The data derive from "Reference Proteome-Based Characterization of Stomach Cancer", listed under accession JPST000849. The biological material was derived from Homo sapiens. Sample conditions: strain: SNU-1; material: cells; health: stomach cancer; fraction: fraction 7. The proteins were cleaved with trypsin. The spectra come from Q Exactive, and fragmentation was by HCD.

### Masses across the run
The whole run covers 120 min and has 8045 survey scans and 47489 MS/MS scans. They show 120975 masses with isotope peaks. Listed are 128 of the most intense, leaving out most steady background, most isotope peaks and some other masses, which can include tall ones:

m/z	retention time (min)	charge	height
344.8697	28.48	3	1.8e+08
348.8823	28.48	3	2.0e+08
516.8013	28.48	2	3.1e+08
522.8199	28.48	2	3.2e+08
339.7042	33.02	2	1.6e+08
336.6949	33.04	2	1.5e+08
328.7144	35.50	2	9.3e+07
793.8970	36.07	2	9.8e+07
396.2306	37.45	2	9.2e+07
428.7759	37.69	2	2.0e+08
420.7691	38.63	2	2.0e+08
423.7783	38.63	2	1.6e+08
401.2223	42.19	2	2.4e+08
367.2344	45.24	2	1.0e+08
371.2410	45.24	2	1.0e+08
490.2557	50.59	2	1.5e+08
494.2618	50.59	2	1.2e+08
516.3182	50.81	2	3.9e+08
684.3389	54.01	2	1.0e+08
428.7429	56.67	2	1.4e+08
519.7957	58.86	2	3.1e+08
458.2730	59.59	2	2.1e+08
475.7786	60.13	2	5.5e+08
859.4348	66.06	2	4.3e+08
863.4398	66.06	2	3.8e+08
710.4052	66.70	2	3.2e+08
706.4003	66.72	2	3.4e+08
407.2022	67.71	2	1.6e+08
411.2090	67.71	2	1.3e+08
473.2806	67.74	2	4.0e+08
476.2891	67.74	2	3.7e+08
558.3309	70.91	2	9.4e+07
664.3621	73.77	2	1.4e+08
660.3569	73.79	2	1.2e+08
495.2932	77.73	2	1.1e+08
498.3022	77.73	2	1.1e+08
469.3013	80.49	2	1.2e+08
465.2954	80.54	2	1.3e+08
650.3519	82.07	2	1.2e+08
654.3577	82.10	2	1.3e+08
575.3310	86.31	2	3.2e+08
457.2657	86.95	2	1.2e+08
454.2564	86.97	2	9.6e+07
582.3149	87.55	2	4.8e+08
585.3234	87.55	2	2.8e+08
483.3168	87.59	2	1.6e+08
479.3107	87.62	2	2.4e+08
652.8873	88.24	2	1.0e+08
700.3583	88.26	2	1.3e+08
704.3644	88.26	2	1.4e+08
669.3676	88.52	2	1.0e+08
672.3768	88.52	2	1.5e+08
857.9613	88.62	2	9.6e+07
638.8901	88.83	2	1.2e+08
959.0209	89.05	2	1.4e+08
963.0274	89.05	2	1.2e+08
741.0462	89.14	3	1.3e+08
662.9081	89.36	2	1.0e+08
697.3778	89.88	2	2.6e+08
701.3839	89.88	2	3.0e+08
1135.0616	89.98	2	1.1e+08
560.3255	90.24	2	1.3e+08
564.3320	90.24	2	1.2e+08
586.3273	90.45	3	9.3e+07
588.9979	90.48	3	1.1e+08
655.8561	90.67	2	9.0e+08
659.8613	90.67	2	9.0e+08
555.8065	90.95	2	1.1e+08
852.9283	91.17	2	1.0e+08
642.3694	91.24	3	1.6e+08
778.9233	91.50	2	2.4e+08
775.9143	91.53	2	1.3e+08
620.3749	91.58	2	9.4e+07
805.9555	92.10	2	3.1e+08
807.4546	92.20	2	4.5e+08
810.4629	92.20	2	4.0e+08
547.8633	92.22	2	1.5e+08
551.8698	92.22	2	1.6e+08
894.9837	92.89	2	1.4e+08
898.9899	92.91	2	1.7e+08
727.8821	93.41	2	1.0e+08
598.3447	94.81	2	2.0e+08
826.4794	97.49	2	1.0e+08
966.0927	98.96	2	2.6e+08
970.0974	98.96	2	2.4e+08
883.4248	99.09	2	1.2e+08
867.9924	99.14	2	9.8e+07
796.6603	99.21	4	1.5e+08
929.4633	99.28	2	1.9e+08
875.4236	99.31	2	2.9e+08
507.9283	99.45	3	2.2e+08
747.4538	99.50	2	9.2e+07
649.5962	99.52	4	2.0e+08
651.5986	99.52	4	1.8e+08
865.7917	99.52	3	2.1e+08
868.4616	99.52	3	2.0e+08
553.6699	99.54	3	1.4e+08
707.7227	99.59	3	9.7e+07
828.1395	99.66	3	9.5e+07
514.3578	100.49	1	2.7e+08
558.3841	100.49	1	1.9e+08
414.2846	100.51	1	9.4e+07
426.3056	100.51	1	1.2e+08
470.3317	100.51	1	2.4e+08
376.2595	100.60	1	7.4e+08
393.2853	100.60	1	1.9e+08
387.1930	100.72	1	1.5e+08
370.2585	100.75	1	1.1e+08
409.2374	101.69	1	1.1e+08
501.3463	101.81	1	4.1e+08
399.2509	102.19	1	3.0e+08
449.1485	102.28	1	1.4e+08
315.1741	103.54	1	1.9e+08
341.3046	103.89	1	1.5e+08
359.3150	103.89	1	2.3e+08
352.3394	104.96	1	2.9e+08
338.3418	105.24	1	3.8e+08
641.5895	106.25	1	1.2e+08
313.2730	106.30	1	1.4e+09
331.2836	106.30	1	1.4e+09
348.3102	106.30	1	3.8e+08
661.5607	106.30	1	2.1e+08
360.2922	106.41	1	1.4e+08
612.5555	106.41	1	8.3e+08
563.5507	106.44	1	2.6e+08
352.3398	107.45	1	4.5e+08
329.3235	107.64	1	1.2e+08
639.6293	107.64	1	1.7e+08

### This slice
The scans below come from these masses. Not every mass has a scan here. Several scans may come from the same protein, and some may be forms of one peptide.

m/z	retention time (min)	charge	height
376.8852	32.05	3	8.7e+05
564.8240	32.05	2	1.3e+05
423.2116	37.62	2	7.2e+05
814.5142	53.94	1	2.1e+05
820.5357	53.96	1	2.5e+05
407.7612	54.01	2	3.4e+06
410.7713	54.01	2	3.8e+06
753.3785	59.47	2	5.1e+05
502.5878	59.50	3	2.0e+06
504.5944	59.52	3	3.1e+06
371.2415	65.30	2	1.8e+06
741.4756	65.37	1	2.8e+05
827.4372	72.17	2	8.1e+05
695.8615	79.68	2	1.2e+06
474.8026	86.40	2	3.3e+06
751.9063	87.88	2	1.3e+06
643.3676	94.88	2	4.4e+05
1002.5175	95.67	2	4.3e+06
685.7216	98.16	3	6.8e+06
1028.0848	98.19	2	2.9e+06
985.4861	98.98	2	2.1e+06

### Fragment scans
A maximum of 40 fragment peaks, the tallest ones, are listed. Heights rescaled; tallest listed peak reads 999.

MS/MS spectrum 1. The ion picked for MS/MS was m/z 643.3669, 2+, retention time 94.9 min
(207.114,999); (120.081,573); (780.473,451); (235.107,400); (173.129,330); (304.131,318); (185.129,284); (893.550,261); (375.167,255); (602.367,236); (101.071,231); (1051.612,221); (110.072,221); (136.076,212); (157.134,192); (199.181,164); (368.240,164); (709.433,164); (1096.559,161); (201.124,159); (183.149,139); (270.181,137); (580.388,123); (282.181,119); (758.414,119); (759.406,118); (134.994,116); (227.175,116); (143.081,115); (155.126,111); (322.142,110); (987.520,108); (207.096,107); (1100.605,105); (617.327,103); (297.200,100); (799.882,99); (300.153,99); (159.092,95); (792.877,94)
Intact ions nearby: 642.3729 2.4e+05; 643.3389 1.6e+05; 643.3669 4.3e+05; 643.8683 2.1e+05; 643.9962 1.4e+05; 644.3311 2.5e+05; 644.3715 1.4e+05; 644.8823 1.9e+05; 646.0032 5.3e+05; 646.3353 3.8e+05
Annotated peaks: 120.081 is immonium F, 143.081 is internal AA, 155.126 is y1, 157.134 is internal AL-CO, 185.129 is internal AL, 207.114 is a2, 235.107 is b2, 282.181 is y6-NH3^2+, 297.200 is y3, 304.131 is b3-H2O, 322.142 is b3, 368.240 is y4, 375.167 is b4-H2O, 580.388 is y6, 709.433 is y7, 780.473 is y8, 893.550 is y9, 1051.612 is y11
Matches:
1. SFSALAELVAAAK[+8.0142] - firm, 99%

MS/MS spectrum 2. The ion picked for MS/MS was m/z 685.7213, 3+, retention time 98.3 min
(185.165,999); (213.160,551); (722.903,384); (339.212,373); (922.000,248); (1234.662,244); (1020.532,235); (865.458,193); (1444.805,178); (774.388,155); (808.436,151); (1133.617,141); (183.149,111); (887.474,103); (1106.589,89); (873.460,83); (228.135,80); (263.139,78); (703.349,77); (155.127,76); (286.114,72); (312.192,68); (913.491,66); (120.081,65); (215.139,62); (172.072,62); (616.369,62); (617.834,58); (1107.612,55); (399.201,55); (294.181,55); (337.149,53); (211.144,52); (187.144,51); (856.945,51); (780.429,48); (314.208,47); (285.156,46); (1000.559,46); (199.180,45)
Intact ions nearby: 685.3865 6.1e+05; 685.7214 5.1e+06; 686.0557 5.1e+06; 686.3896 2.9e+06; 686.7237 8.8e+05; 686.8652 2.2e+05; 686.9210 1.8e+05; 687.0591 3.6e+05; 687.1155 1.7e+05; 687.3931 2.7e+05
Annotated peaks: 120.081 is immonium F, 155.127 is y1, 185.165 is a2, 187.144 is internal TL-CO, 213.160 is b2, 215.139 is internal TL, 314.208 is b3, 703.349 is y6, 774.388 is y7, 887.474 is y8, 913.491 is y17-NH3^2+, 922.000 is y17^2+, 1000.559 is y9
Matches:
1. LVTLISQQATLLASNEAFK[+8.0142] - good, 85%
2. something unlisted - speculative, 15%

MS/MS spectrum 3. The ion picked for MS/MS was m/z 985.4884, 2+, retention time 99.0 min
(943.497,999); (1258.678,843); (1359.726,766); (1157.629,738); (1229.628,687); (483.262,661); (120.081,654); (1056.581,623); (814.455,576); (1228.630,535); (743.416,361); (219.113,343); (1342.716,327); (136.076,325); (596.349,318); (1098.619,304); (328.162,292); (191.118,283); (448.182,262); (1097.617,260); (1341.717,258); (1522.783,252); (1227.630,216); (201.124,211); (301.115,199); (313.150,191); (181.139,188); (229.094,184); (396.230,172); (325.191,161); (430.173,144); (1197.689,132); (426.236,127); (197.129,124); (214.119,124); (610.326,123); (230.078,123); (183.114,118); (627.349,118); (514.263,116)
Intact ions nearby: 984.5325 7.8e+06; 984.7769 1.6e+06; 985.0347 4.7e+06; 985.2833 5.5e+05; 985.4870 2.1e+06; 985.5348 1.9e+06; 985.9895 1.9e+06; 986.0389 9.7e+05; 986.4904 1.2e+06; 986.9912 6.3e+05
Annotated peaks: 120.081 is immonium F, 136.076 is immonium Y, 181.139 is y1, 183.114 is internal IS-H2O, 191.118 is a2, 201.124 is internal IS, 219.113 is b2, 230.078 is internal GGD, 301.115 is internal AGGD, 325.191 is y3, 396.230 is y4, 430.173 is b5-H2O, 448.182 is b5, 483.262 is y5, 596.349 is y6, 743.416 is y7, 814.455 is y8, 943.497 is y9, 1056.581 is y10, 1157.629 is y11, 1258.678 is y12, 1341.717 is y13-H2O, 1342.716 is y13-H2O 13C, 1359.726 is y13, 1522.783 is y14
Matches:
1. FAGGDYTTTIEAFISASGR[+6.0201] - firm, 99%

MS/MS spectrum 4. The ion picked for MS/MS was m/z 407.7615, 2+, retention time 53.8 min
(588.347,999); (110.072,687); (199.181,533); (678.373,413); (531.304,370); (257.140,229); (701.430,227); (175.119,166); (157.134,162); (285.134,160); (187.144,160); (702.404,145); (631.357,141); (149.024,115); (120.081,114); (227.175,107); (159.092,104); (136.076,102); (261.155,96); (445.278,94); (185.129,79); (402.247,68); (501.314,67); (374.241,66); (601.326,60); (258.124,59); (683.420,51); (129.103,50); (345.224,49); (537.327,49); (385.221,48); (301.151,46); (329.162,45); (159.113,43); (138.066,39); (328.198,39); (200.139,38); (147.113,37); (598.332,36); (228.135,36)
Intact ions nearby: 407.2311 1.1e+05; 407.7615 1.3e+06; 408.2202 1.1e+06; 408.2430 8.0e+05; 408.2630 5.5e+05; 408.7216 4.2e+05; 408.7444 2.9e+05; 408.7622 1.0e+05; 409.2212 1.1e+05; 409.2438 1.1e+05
Annotated peaks: 175.119 is y1, 199.181 is a2, 227.175 is b2, 301.151 is internal SVN, 385.221 is y3-NH3, 402.247 is y3, 501.314 is y4, 588.347 is y5, 683.420 is y6-H2O, 701.430 is y6
Matches:
1. LLSVNIR - good, 95%

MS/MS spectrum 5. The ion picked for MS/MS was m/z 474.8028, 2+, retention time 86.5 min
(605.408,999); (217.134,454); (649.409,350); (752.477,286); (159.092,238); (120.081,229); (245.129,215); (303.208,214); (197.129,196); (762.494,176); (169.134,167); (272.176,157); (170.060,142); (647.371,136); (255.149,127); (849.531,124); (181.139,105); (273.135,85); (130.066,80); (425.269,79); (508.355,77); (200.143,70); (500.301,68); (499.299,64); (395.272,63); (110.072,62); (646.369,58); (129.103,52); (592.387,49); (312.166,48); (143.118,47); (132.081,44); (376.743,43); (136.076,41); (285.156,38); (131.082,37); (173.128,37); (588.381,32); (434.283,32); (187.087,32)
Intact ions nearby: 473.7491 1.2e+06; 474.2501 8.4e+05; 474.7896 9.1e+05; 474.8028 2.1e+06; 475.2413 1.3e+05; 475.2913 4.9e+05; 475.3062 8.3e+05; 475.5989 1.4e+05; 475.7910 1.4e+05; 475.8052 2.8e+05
Annotated peaks: 120.081 is immonium F, 169.134 is a2, 181.139 is y1, 197.129 is b2, 217.134 is internal PF-CO, 245.129 is internal PF, 303.208 is y5^2+, 376.743 is y6^2+, 395.272 is y3, 425.269 is y7^2+, 508.355 is y4, 588.381 is y5-NH3, 605.408 is y5, 752.477 is y6, 849.531 is y7
Matches:
1. VPFPLTLR[+6.0201] - firm, 99%

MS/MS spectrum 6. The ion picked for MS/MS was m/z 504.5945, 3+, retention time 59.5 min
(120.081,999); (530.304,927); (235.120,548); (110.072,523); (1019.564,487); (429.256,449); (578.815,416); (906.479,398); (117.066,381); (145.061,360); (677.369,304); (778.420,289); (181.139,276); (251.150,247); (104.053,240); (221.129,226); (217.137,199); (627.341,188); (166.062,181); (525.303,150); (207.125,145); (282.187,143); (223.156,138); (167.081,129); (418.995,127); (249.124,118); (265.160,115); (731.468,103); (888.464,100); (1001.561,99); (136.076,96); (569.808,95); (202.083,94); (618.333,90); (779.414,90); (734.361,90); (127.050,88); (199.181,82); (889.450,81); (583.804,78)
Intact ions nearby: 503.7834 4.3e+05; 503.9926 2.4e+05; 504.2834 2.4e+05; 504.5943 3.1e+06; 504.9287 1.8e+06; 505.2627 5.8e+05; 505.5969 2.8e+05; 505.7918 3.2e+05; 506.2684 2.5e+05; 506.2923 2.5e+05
Annotated peaks: 110.072 is immonium H, 117.066 is a2, 120.081 is immonium F, 127.050 is b2-H2O, 145.061 is b2, 181.139 is y1, 202.083 is internal SN, 207.125 is internal PH-CO, 221.129 is internal TF-CO, 223.156 is internal HL-CO, 235.120 is internal PH, 249.124 is internal TF, 251.150 is internal HL, 265.160 is y2-NH3, 282.187 is y2, 429.256 is y3, 530.304 is y4, 569.808 is y9-H2O^2+, 578.815 is y9^2+, 618.333 is y10-H2O^2+, 627.341 is y10^2+, 677.369 is y5, 734.361 is b7, 778.420 is y6, 888.464 is y7-H2O, 889.450 is y7-NH3, 906.479 is y7, 1001.561 is y8-H2O, 1019.564 is y8
Matches:
1. GSNPHLQTFTFTR[+6.0201] - firm, 99%

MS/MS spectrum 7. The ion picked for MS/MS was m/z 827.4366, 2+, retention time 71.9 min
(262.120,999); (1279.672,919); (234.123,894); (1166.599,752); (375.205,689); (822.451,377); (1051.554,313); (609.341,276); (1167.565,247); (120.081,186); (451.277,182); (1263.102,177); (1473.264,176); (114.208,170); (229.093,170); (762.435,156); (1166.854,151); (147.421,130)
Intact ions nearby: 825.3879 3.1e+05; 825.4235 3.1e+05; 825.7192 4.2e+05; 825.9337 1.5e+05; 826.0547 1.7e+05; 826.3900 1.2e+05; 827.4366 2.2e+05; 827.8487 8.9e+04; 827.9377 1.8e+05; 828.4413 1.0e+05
Annotated peaks: 120.081 is immonium F, 234.123 is a2, 262.120 is b2, 375.205 is b3, 451.277 is y4, 609.341 is y6, 822.451 is y8, 1051.554 is y10, 1166.599 is y11, 1279.672 is y12
Matches:
1. NFILDQTNVSAAAQR[+6.0201] - firm, 99%

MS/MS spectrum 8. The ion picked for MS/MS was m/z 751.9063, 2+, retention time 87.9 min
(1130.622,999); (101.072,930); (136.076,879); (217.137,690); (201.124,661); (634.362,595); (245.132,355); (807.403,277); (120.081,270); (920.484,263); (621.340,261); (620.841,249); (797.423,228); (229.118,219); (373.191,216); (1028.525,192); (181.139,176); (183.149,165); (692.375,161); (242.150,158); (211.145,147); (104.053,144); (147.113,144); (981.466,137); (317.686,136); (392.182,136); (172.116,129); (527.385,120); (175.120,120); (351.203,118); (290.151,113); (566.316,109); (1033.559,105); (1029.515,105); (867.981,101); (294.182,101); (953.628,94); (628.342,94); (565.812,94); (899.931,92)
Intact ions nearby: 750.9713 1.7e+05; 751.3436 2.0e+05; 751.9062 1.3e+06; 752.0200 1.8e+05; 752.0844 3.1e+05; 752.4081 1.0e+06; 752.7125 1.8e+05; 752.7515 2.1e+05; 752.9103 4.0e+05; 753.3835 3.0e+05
Annotated peaks: 101.072 is immonium Q, 104.053 is immonium M, 120.081 is immonium F, 147.113 is y1, 183.149 is internal PL-CO, 201.124 is internal LD-CO, 211.145 is internal PL, 217.137 is a2, 229.118 is internal LD, 242.150 is internal LQ, 245.132 is b2, 294.182 is y2, 351.203 is y3, 373.191 is b3, 565.812 is y10^2+, 566.316 is y10^2+ 13C, 620.841 is y11-H2O^2+, 621.340 is y11-H2O^2+ 13C, 692.375 is y6, 807.403 is y7, 920.484 is y8, 1130.622 is y10
Matches:
1. MLQPLLDNQVGFK - firm, 99%

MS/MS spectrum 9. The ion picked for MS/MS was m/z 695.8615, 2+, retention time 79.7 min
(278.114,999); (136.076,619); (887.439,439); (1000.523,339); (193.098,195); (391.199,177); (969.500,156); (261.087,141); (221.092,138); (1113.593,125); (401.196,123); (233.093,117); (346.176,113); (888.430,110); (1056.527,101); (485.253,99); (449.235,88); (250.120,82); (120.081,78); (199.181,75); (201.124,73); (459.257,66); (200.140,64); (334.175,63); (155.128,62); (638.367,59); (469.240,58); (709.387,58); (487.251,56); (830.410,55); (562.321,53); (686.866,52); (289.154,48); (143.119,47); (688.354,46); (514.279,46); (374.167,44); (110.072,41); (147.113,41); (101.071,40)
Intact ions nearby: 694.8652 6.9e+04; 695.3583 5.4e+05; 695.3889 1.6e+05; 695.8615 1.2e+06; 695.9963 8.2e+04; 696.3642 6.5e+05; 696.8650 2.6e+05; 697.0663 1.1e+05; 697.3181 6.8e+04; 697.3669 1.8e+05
Annotated peaks: 136.076 is immonium Y, 155.128 is y1, 250.120 is a2, 261.087 is b2-NH3, 278.114 is b2, 374.167 is b3-NH3, 391.199 is b3, 401.196 is y3, 487.251 is b4-NH3, 514.279 is y4, 686.866 is p-H2O^2+, 830.410 is y7, 887.439 is y8, 1000.523 is y9, 1113.593 is y10
Matches:
1. YNILGTNTIMDK[+8.0142] - firm, 99%

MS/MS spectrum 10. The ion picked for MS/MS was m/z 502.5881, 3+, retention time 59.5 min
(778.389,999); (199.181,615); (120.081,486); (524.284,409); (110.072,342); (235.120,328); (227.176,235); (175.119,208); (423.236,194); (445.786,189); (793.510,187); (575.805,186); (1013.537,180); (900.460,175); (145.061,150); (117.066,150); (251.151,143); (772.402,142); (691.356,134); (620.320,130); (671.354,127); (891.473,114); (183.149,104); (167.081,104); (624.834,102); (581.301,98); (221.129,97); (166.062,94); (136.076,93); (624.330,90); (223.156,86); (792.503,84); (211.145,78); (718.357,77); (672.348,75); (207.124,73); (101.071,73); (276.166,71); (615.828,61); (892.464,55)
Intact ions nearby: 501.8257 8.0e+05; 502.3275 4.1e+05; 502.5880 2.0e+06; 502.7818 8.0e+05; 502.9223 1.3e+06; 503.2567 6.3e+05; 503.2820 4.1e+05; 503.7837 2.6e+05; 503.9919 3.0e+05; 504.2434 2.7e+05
Compared with scan 6, the neutral mass is about 6.02 Da lighter. The peaks in common include scan 6's b2. Moved by the same mass: that scan's y1 to 175.119, y2 to 276.166, y3 to 423.236, y4 to 524.284, y5 to 671.354.
Annotated peaks: 101.071 is immonium Q, 110.072 is immonium H, 117.066 is a2, 120.081 is immonium F, 145.061 is b2, 175.119 is y1, 207.124 is internal PH-CO, 223.156 is internal HL-CO, 235.120 is internal PH, 251.151 is internal HL, 276.166 is y2, 423.236 is y3, 524.284 is y4, 575.805 is y9^2+, 624.330 is y10^2+, 624.834 is y10^2+ 13C, 671.354 is y5, 672.348 is y11-H2O^2+, 772.402 is y6, 900.460 is y7, 1013.537 is y8
Matches:
1. GSNPHLQTFTFTR - firm, 99%

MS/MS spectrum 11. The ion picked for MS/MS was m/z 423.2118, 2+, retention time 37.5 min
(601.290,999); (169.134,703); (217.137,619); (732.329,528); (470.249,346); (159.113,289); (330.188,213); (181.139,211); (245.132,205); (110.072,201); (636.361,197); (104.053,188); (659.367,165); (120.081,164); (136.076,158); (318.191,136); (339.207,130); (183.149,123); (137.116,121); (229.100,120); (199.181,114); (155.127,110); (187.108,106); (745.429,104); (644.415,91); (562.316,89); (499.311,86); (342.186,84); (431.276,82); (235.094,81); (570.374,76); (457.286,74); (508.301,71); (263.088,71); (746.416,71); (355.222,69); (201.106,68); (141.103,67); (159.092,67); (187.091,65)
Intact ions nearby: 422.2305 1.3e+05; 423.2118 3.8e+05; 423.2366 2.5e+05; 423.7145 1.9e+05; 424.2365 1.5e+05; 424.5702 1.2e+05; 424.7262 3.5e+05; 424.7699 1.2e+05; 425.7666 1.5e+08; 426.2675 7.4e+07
Annotated peaks: 104.053 is immonium M, 181.139 is y1, 217.137 is a2, 235.094 is internal MM-CO, 245.132 is b2, 263.088 is internal MM, 339.207 is y3, 470.249 is y4, 601.290 is y5, 732.329 is y6
Matches:
1. IMMMGTR[+6.0201] - firm, 99%

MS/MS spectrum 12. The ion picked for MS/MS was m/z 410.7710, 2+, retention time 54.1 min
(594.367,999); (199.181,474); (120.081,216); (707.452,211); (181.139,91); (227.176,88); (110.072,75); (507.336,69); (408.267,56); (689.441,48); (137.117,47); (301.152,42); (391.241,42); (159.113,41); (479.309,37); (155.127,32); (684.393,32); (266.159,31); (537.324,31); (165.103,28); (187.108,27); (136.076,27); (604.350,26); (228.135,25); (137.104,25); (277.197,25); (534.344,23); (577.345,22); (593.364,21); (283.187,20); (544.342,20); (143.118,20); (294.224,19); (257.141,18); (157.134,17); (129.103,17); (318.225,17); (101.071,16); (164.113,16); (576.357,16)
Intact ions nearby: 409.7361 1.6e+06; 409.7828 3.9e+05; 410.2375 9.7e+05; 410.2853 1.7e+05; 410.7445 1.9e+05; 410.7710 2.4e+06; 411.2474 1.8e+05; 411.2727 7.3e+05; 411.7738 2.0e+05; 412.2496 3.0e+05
Compared with scan 4, this peptide measures about 6.02 Da heavier. Shared peaks include scan 4's b2. Moved by the same mass: that scan's y1 to 181.139, y3 to 408.267, y4 to 507.336, y5 to 594.367, y6 to 707.452.
Annotated peaks: 159.113 is internal SV-CO, 164.113 is y1-NH3, 181.139 is y1, 187.108 is internal SV, 199.181 is a2, 227.176 is b2, 228.135 is internal NI, 277.197 is y2-NH3, 294.224 is y2, 301.152 is internal SVN, 391.241 is y3-NH3, 408.267 is y3, 507.336 is y4, 576.357 is y5-H2O, 577.345 is y5-NH3, 594.367 is y5, 689.441 is y6-H2O, 707.452 is y6
Matches:
1. LLSVNIR[+6.0201] - firm, 99%

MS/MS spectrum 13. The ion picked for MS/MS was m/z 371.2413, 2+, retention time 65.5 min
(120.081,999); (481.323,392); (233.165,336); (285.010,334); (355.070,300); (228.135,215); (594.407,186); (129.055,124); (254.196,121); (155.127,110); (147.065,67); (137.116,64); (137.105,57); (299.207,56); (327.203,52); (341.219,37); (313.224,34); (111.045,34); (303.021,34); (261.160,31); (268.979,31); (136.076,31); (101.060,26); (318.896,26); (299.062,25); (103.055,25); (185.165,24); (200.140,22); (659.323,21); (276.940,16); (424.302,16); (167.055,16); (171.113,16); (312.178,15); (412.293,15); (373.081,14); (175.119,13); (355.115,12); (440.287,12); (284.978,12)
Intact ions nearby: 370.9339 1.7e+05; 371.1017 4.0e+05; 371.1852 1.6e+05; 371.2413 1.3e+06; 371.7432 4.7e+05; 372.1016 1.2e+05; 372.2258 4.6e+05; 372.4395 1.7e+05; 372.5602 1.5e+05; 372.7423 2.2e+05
Annotated peaks: 120.081 is immonium F, 137.116 is y1-H2O, 155.127 is y1, 171.113 is internal LG, 228.135 is internal LGG, 233.165 is a2, 254.196 is y2, 261.160 is b2, 327.203 is internal GGLV, 341.219 is internal LGGL, 424.302 is y4, 481.323 is y5, 594.407 is y6
Matches:
1. FLGGLVK[+8.0142] - firm, 99%

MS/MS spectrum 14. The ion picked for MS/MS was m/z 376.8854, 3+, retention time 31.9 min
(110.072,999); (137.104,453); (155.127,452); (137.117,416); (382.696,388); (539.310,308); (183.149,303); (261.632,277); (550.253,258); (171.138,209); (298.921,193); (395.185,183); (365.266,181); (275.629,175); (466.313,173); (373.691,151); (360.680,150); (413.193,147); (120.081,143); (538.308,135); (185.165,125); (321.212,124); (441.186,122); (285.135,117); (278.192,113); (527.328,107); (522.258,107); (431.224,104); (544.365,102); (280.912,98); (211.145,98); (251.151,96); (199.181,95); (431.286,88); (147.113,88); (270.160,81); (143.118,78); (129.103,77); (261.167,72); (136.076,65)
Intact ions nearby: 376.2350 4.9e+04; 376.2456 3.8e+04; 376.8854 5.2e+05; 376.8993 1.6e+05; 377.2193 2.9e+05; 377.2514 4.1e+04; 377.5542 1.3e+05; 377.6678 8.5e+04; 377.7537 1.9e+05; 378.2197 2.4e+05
Annotated peaks: 110.072 is immonium H, 120.081 is immonium F, 137.117 is y1-H2O, 155.127 is y1, 183.149 is internal PI-CO, 211.145 is internal PI, 251.151 is internal HL, 275.629 is b4^2+, 285.135 is b2, 365.266 is y3, 373.691 is b6-H2O^2+, 382.696 is b6^2+, 395.185 is b3-H2O, 413.193 is b3, 431.224 is b7^2+, 466.313 is y4, 522.258 is a4, 550.253 is b4
Matches:
1. HFQHLTPIK[+8.0142] - firm, 99%

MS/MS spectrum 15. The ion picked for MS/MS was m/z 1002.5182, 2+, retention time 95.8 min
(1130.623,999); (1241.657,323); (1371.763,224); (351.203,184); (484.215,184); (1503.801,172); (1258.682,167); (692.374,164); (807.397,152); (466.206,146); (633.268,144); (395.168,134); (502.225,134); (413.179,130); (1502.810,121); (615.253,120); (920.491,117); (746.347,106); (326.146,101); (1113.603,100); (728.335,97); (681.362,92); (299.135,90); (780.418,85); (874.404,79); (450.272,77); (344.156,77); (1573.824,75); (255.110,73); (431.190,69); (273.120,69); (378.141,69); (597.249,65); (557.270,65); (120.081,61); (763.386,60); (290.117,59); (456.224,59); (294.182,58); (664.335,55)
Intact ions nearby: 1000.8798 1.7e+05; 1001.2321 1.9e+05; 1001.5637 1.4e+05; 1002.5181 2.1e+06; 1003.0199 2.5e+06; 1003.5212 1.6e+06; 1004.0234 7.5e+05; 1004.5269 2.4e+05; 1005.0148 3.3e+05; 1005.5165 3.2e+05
Relative to scan 8, the neutral mass is about 501.22 Da heavier. The peaks in common include scan 8's y2, y3, y6, y7, y8 and y10. Shifted by that mass: scan 8's b2 to 746.347 (b9 here), b3 to 874.404 (b10 here).
Annotated peaks: 120.081 is immonium F, 255.110 is b4-H2O, 273.120 is b4, 290.117 is internal SAM, 294.182 is y2, 326.146 is b5-H2O, 344.156 is b5, 351.203 is y3, 413.179 is b6-H2O, 431.190 is b6, 450.272 is y4, 484.215 is b7-H2O, 502.225 is b7, 615.253 is b8-H2O, 633.268 is b8, 681.362 is internal PLLDNQ, 692.374 is y6, 728.335 is b9-H2O, 746.347 is b9, 807.397 is y7, 874.404 is b10, 920.491 is y8, 1113.603 is y10-NH3, 1130.623 is y10, 1241.657 is y11-NH3, 1258.682 is y11, 1371.763 is y12, 1502.810 is y13, 1503.801 is y13 13C
Matches:
1. AGGSASAMLQPLLDNQVGFK - firm, 99%

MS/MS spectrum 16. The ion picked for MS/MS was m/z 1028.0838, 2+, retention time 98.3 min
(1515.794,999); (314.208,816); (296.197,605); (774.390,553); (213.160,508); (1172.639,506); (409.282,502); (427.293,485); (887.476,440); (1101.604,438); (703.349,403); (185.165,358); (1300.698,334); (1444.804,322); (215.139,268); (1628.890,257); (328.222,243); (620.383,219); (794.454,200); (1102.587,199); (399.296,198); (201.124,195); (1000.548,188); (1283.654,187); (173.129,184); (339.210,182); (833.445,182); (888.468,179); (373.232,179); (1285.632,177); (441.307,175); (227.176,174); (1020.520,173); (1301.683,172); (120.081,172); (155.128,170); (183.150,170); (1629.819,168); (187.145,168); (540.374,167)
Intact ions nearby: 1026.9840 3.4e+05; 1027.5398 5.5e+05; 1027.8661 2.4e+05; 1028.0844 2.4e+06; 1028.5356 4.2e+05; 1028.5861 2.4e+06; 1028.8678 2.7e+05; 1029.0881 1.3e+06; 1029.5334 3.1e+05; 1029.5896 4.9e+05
The same neutral mass as scan 2, in a different charge state and at about the same time. Shared peaks include that scan's b2, b3, y1, y6, y7, y8 and y9.
Annotated peaks: 120.081 is immonium F, 155.128 is y1, 173.129 is internal VT-CO, 185.165 is a2, 187.145 is internal TL-CO, 201.124 is internal VT, 213.160 is b2, 215.139 is internal TL, 227.176 is internal LI, 296.197 is b3-H2O, 314.208 is b3, 328.222 is internal TLI, 373.232 is y3, 399.296 is a4, 409.282 is b4-H2O, 427.293 is b4, 540.374 is b5, 703.349 is y6, 774.390 is y7, 887.476 is y8, 1000.548 is y9, 1101.604 is y10, 1172.639 is y11, 1283.654 is y12-NH3, 1300.698 is y12, 1515.794 is y14, 1628.890 is y15
Matches:
1. LVTLISQQATLLASNEAFK[+8.0142] - firm, 99%

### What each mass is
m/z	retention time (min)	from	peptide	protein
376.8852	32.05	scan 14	HFQHLTPIK[+8.0142]	DDB2
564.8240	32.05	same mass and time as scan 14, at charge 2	HFQHLTPIK[+8.0142]	DDB2
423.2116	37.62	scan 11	IMMMGTR[+6.0201]	UBLCP1
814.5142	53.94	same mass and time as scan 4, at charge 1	LLSVNIR	EPRS1
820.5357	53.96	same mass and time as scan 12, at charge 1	LLSVNIR[+6.0201]	EPRS1
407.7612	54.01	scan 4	LLSVNIR	EPRS1
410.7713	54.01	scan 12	LLSVNIR[+6.0201]	EPRS1
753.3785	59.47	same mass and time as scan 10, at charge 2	GSNPHLQTFTFTR	ESYT1
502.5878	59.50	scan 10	GSNPHLQTFTFTR	ESYT1
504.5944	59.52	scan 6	GSNPHLQTFTFTR[+6.0201]	ESYT1
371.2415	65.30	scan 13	FLGGLVK[+8.0142]	ESYT1
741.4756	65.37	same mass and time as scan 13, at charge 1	FLGGLVK[+8.0142]	ESYT1
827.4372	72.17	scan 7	NFILDQTNVSAAAQR[+6.0201]	HNRNPU
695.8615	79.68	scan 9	YNILGTNTIMDK[+8.0142]	HNRNPU
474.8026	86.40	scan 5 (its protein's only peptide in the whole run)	VPFPLTLR[+6.0201]	EMC3 (rests on one peptide)
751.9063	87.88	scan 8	MLQPLLDNQVGFK	PSMB1
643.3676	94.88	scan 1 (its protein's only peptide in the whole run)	SFSALAELVAAAK[+8.0142]	COG2 (rests on one peptide)
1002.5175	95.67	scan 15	AGGSASAMLQPLLDNQVGFK	PSMB1
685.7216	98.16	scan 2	LVTLISQQATLLASNEAFK[+8.0142]	BCAP31
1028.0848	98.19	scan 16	LVTLISQQATLLASNEAFK[+8.0142]	BCAP31
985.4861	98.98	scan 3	FAGGDYTTTIEAFISASGR[+6.0201]	EPRS1

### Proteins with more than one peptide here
- Scans 3, 4 and 12: 2 peptides of Bifunctional glutamate/proline--tRNA ligase (EPRS1, P07814). These scans cover residues 1216-1234 and 1334-1340 of its 1512 residues.
- Scans 6, 10 and 13: 2 peptides of Extended synaptotagmin-1 (ESYT1, Q9BSJ8). These scans cover residues 171-183 and 665-671 of its 1104 residues.
- Scans 7 and 9: 2 peptides of Heterogeneous nuclear ribonucleoprotein U (HNRNPU, Q00839). These scans cover residues 525-536 and 576-590 of its 825 residues.
- Scans 8 and 15: 2 peptides of Proteasome subunit beta type-1 (PSMB1, P20618). These scans cover residues 165-184 of its 241 residues.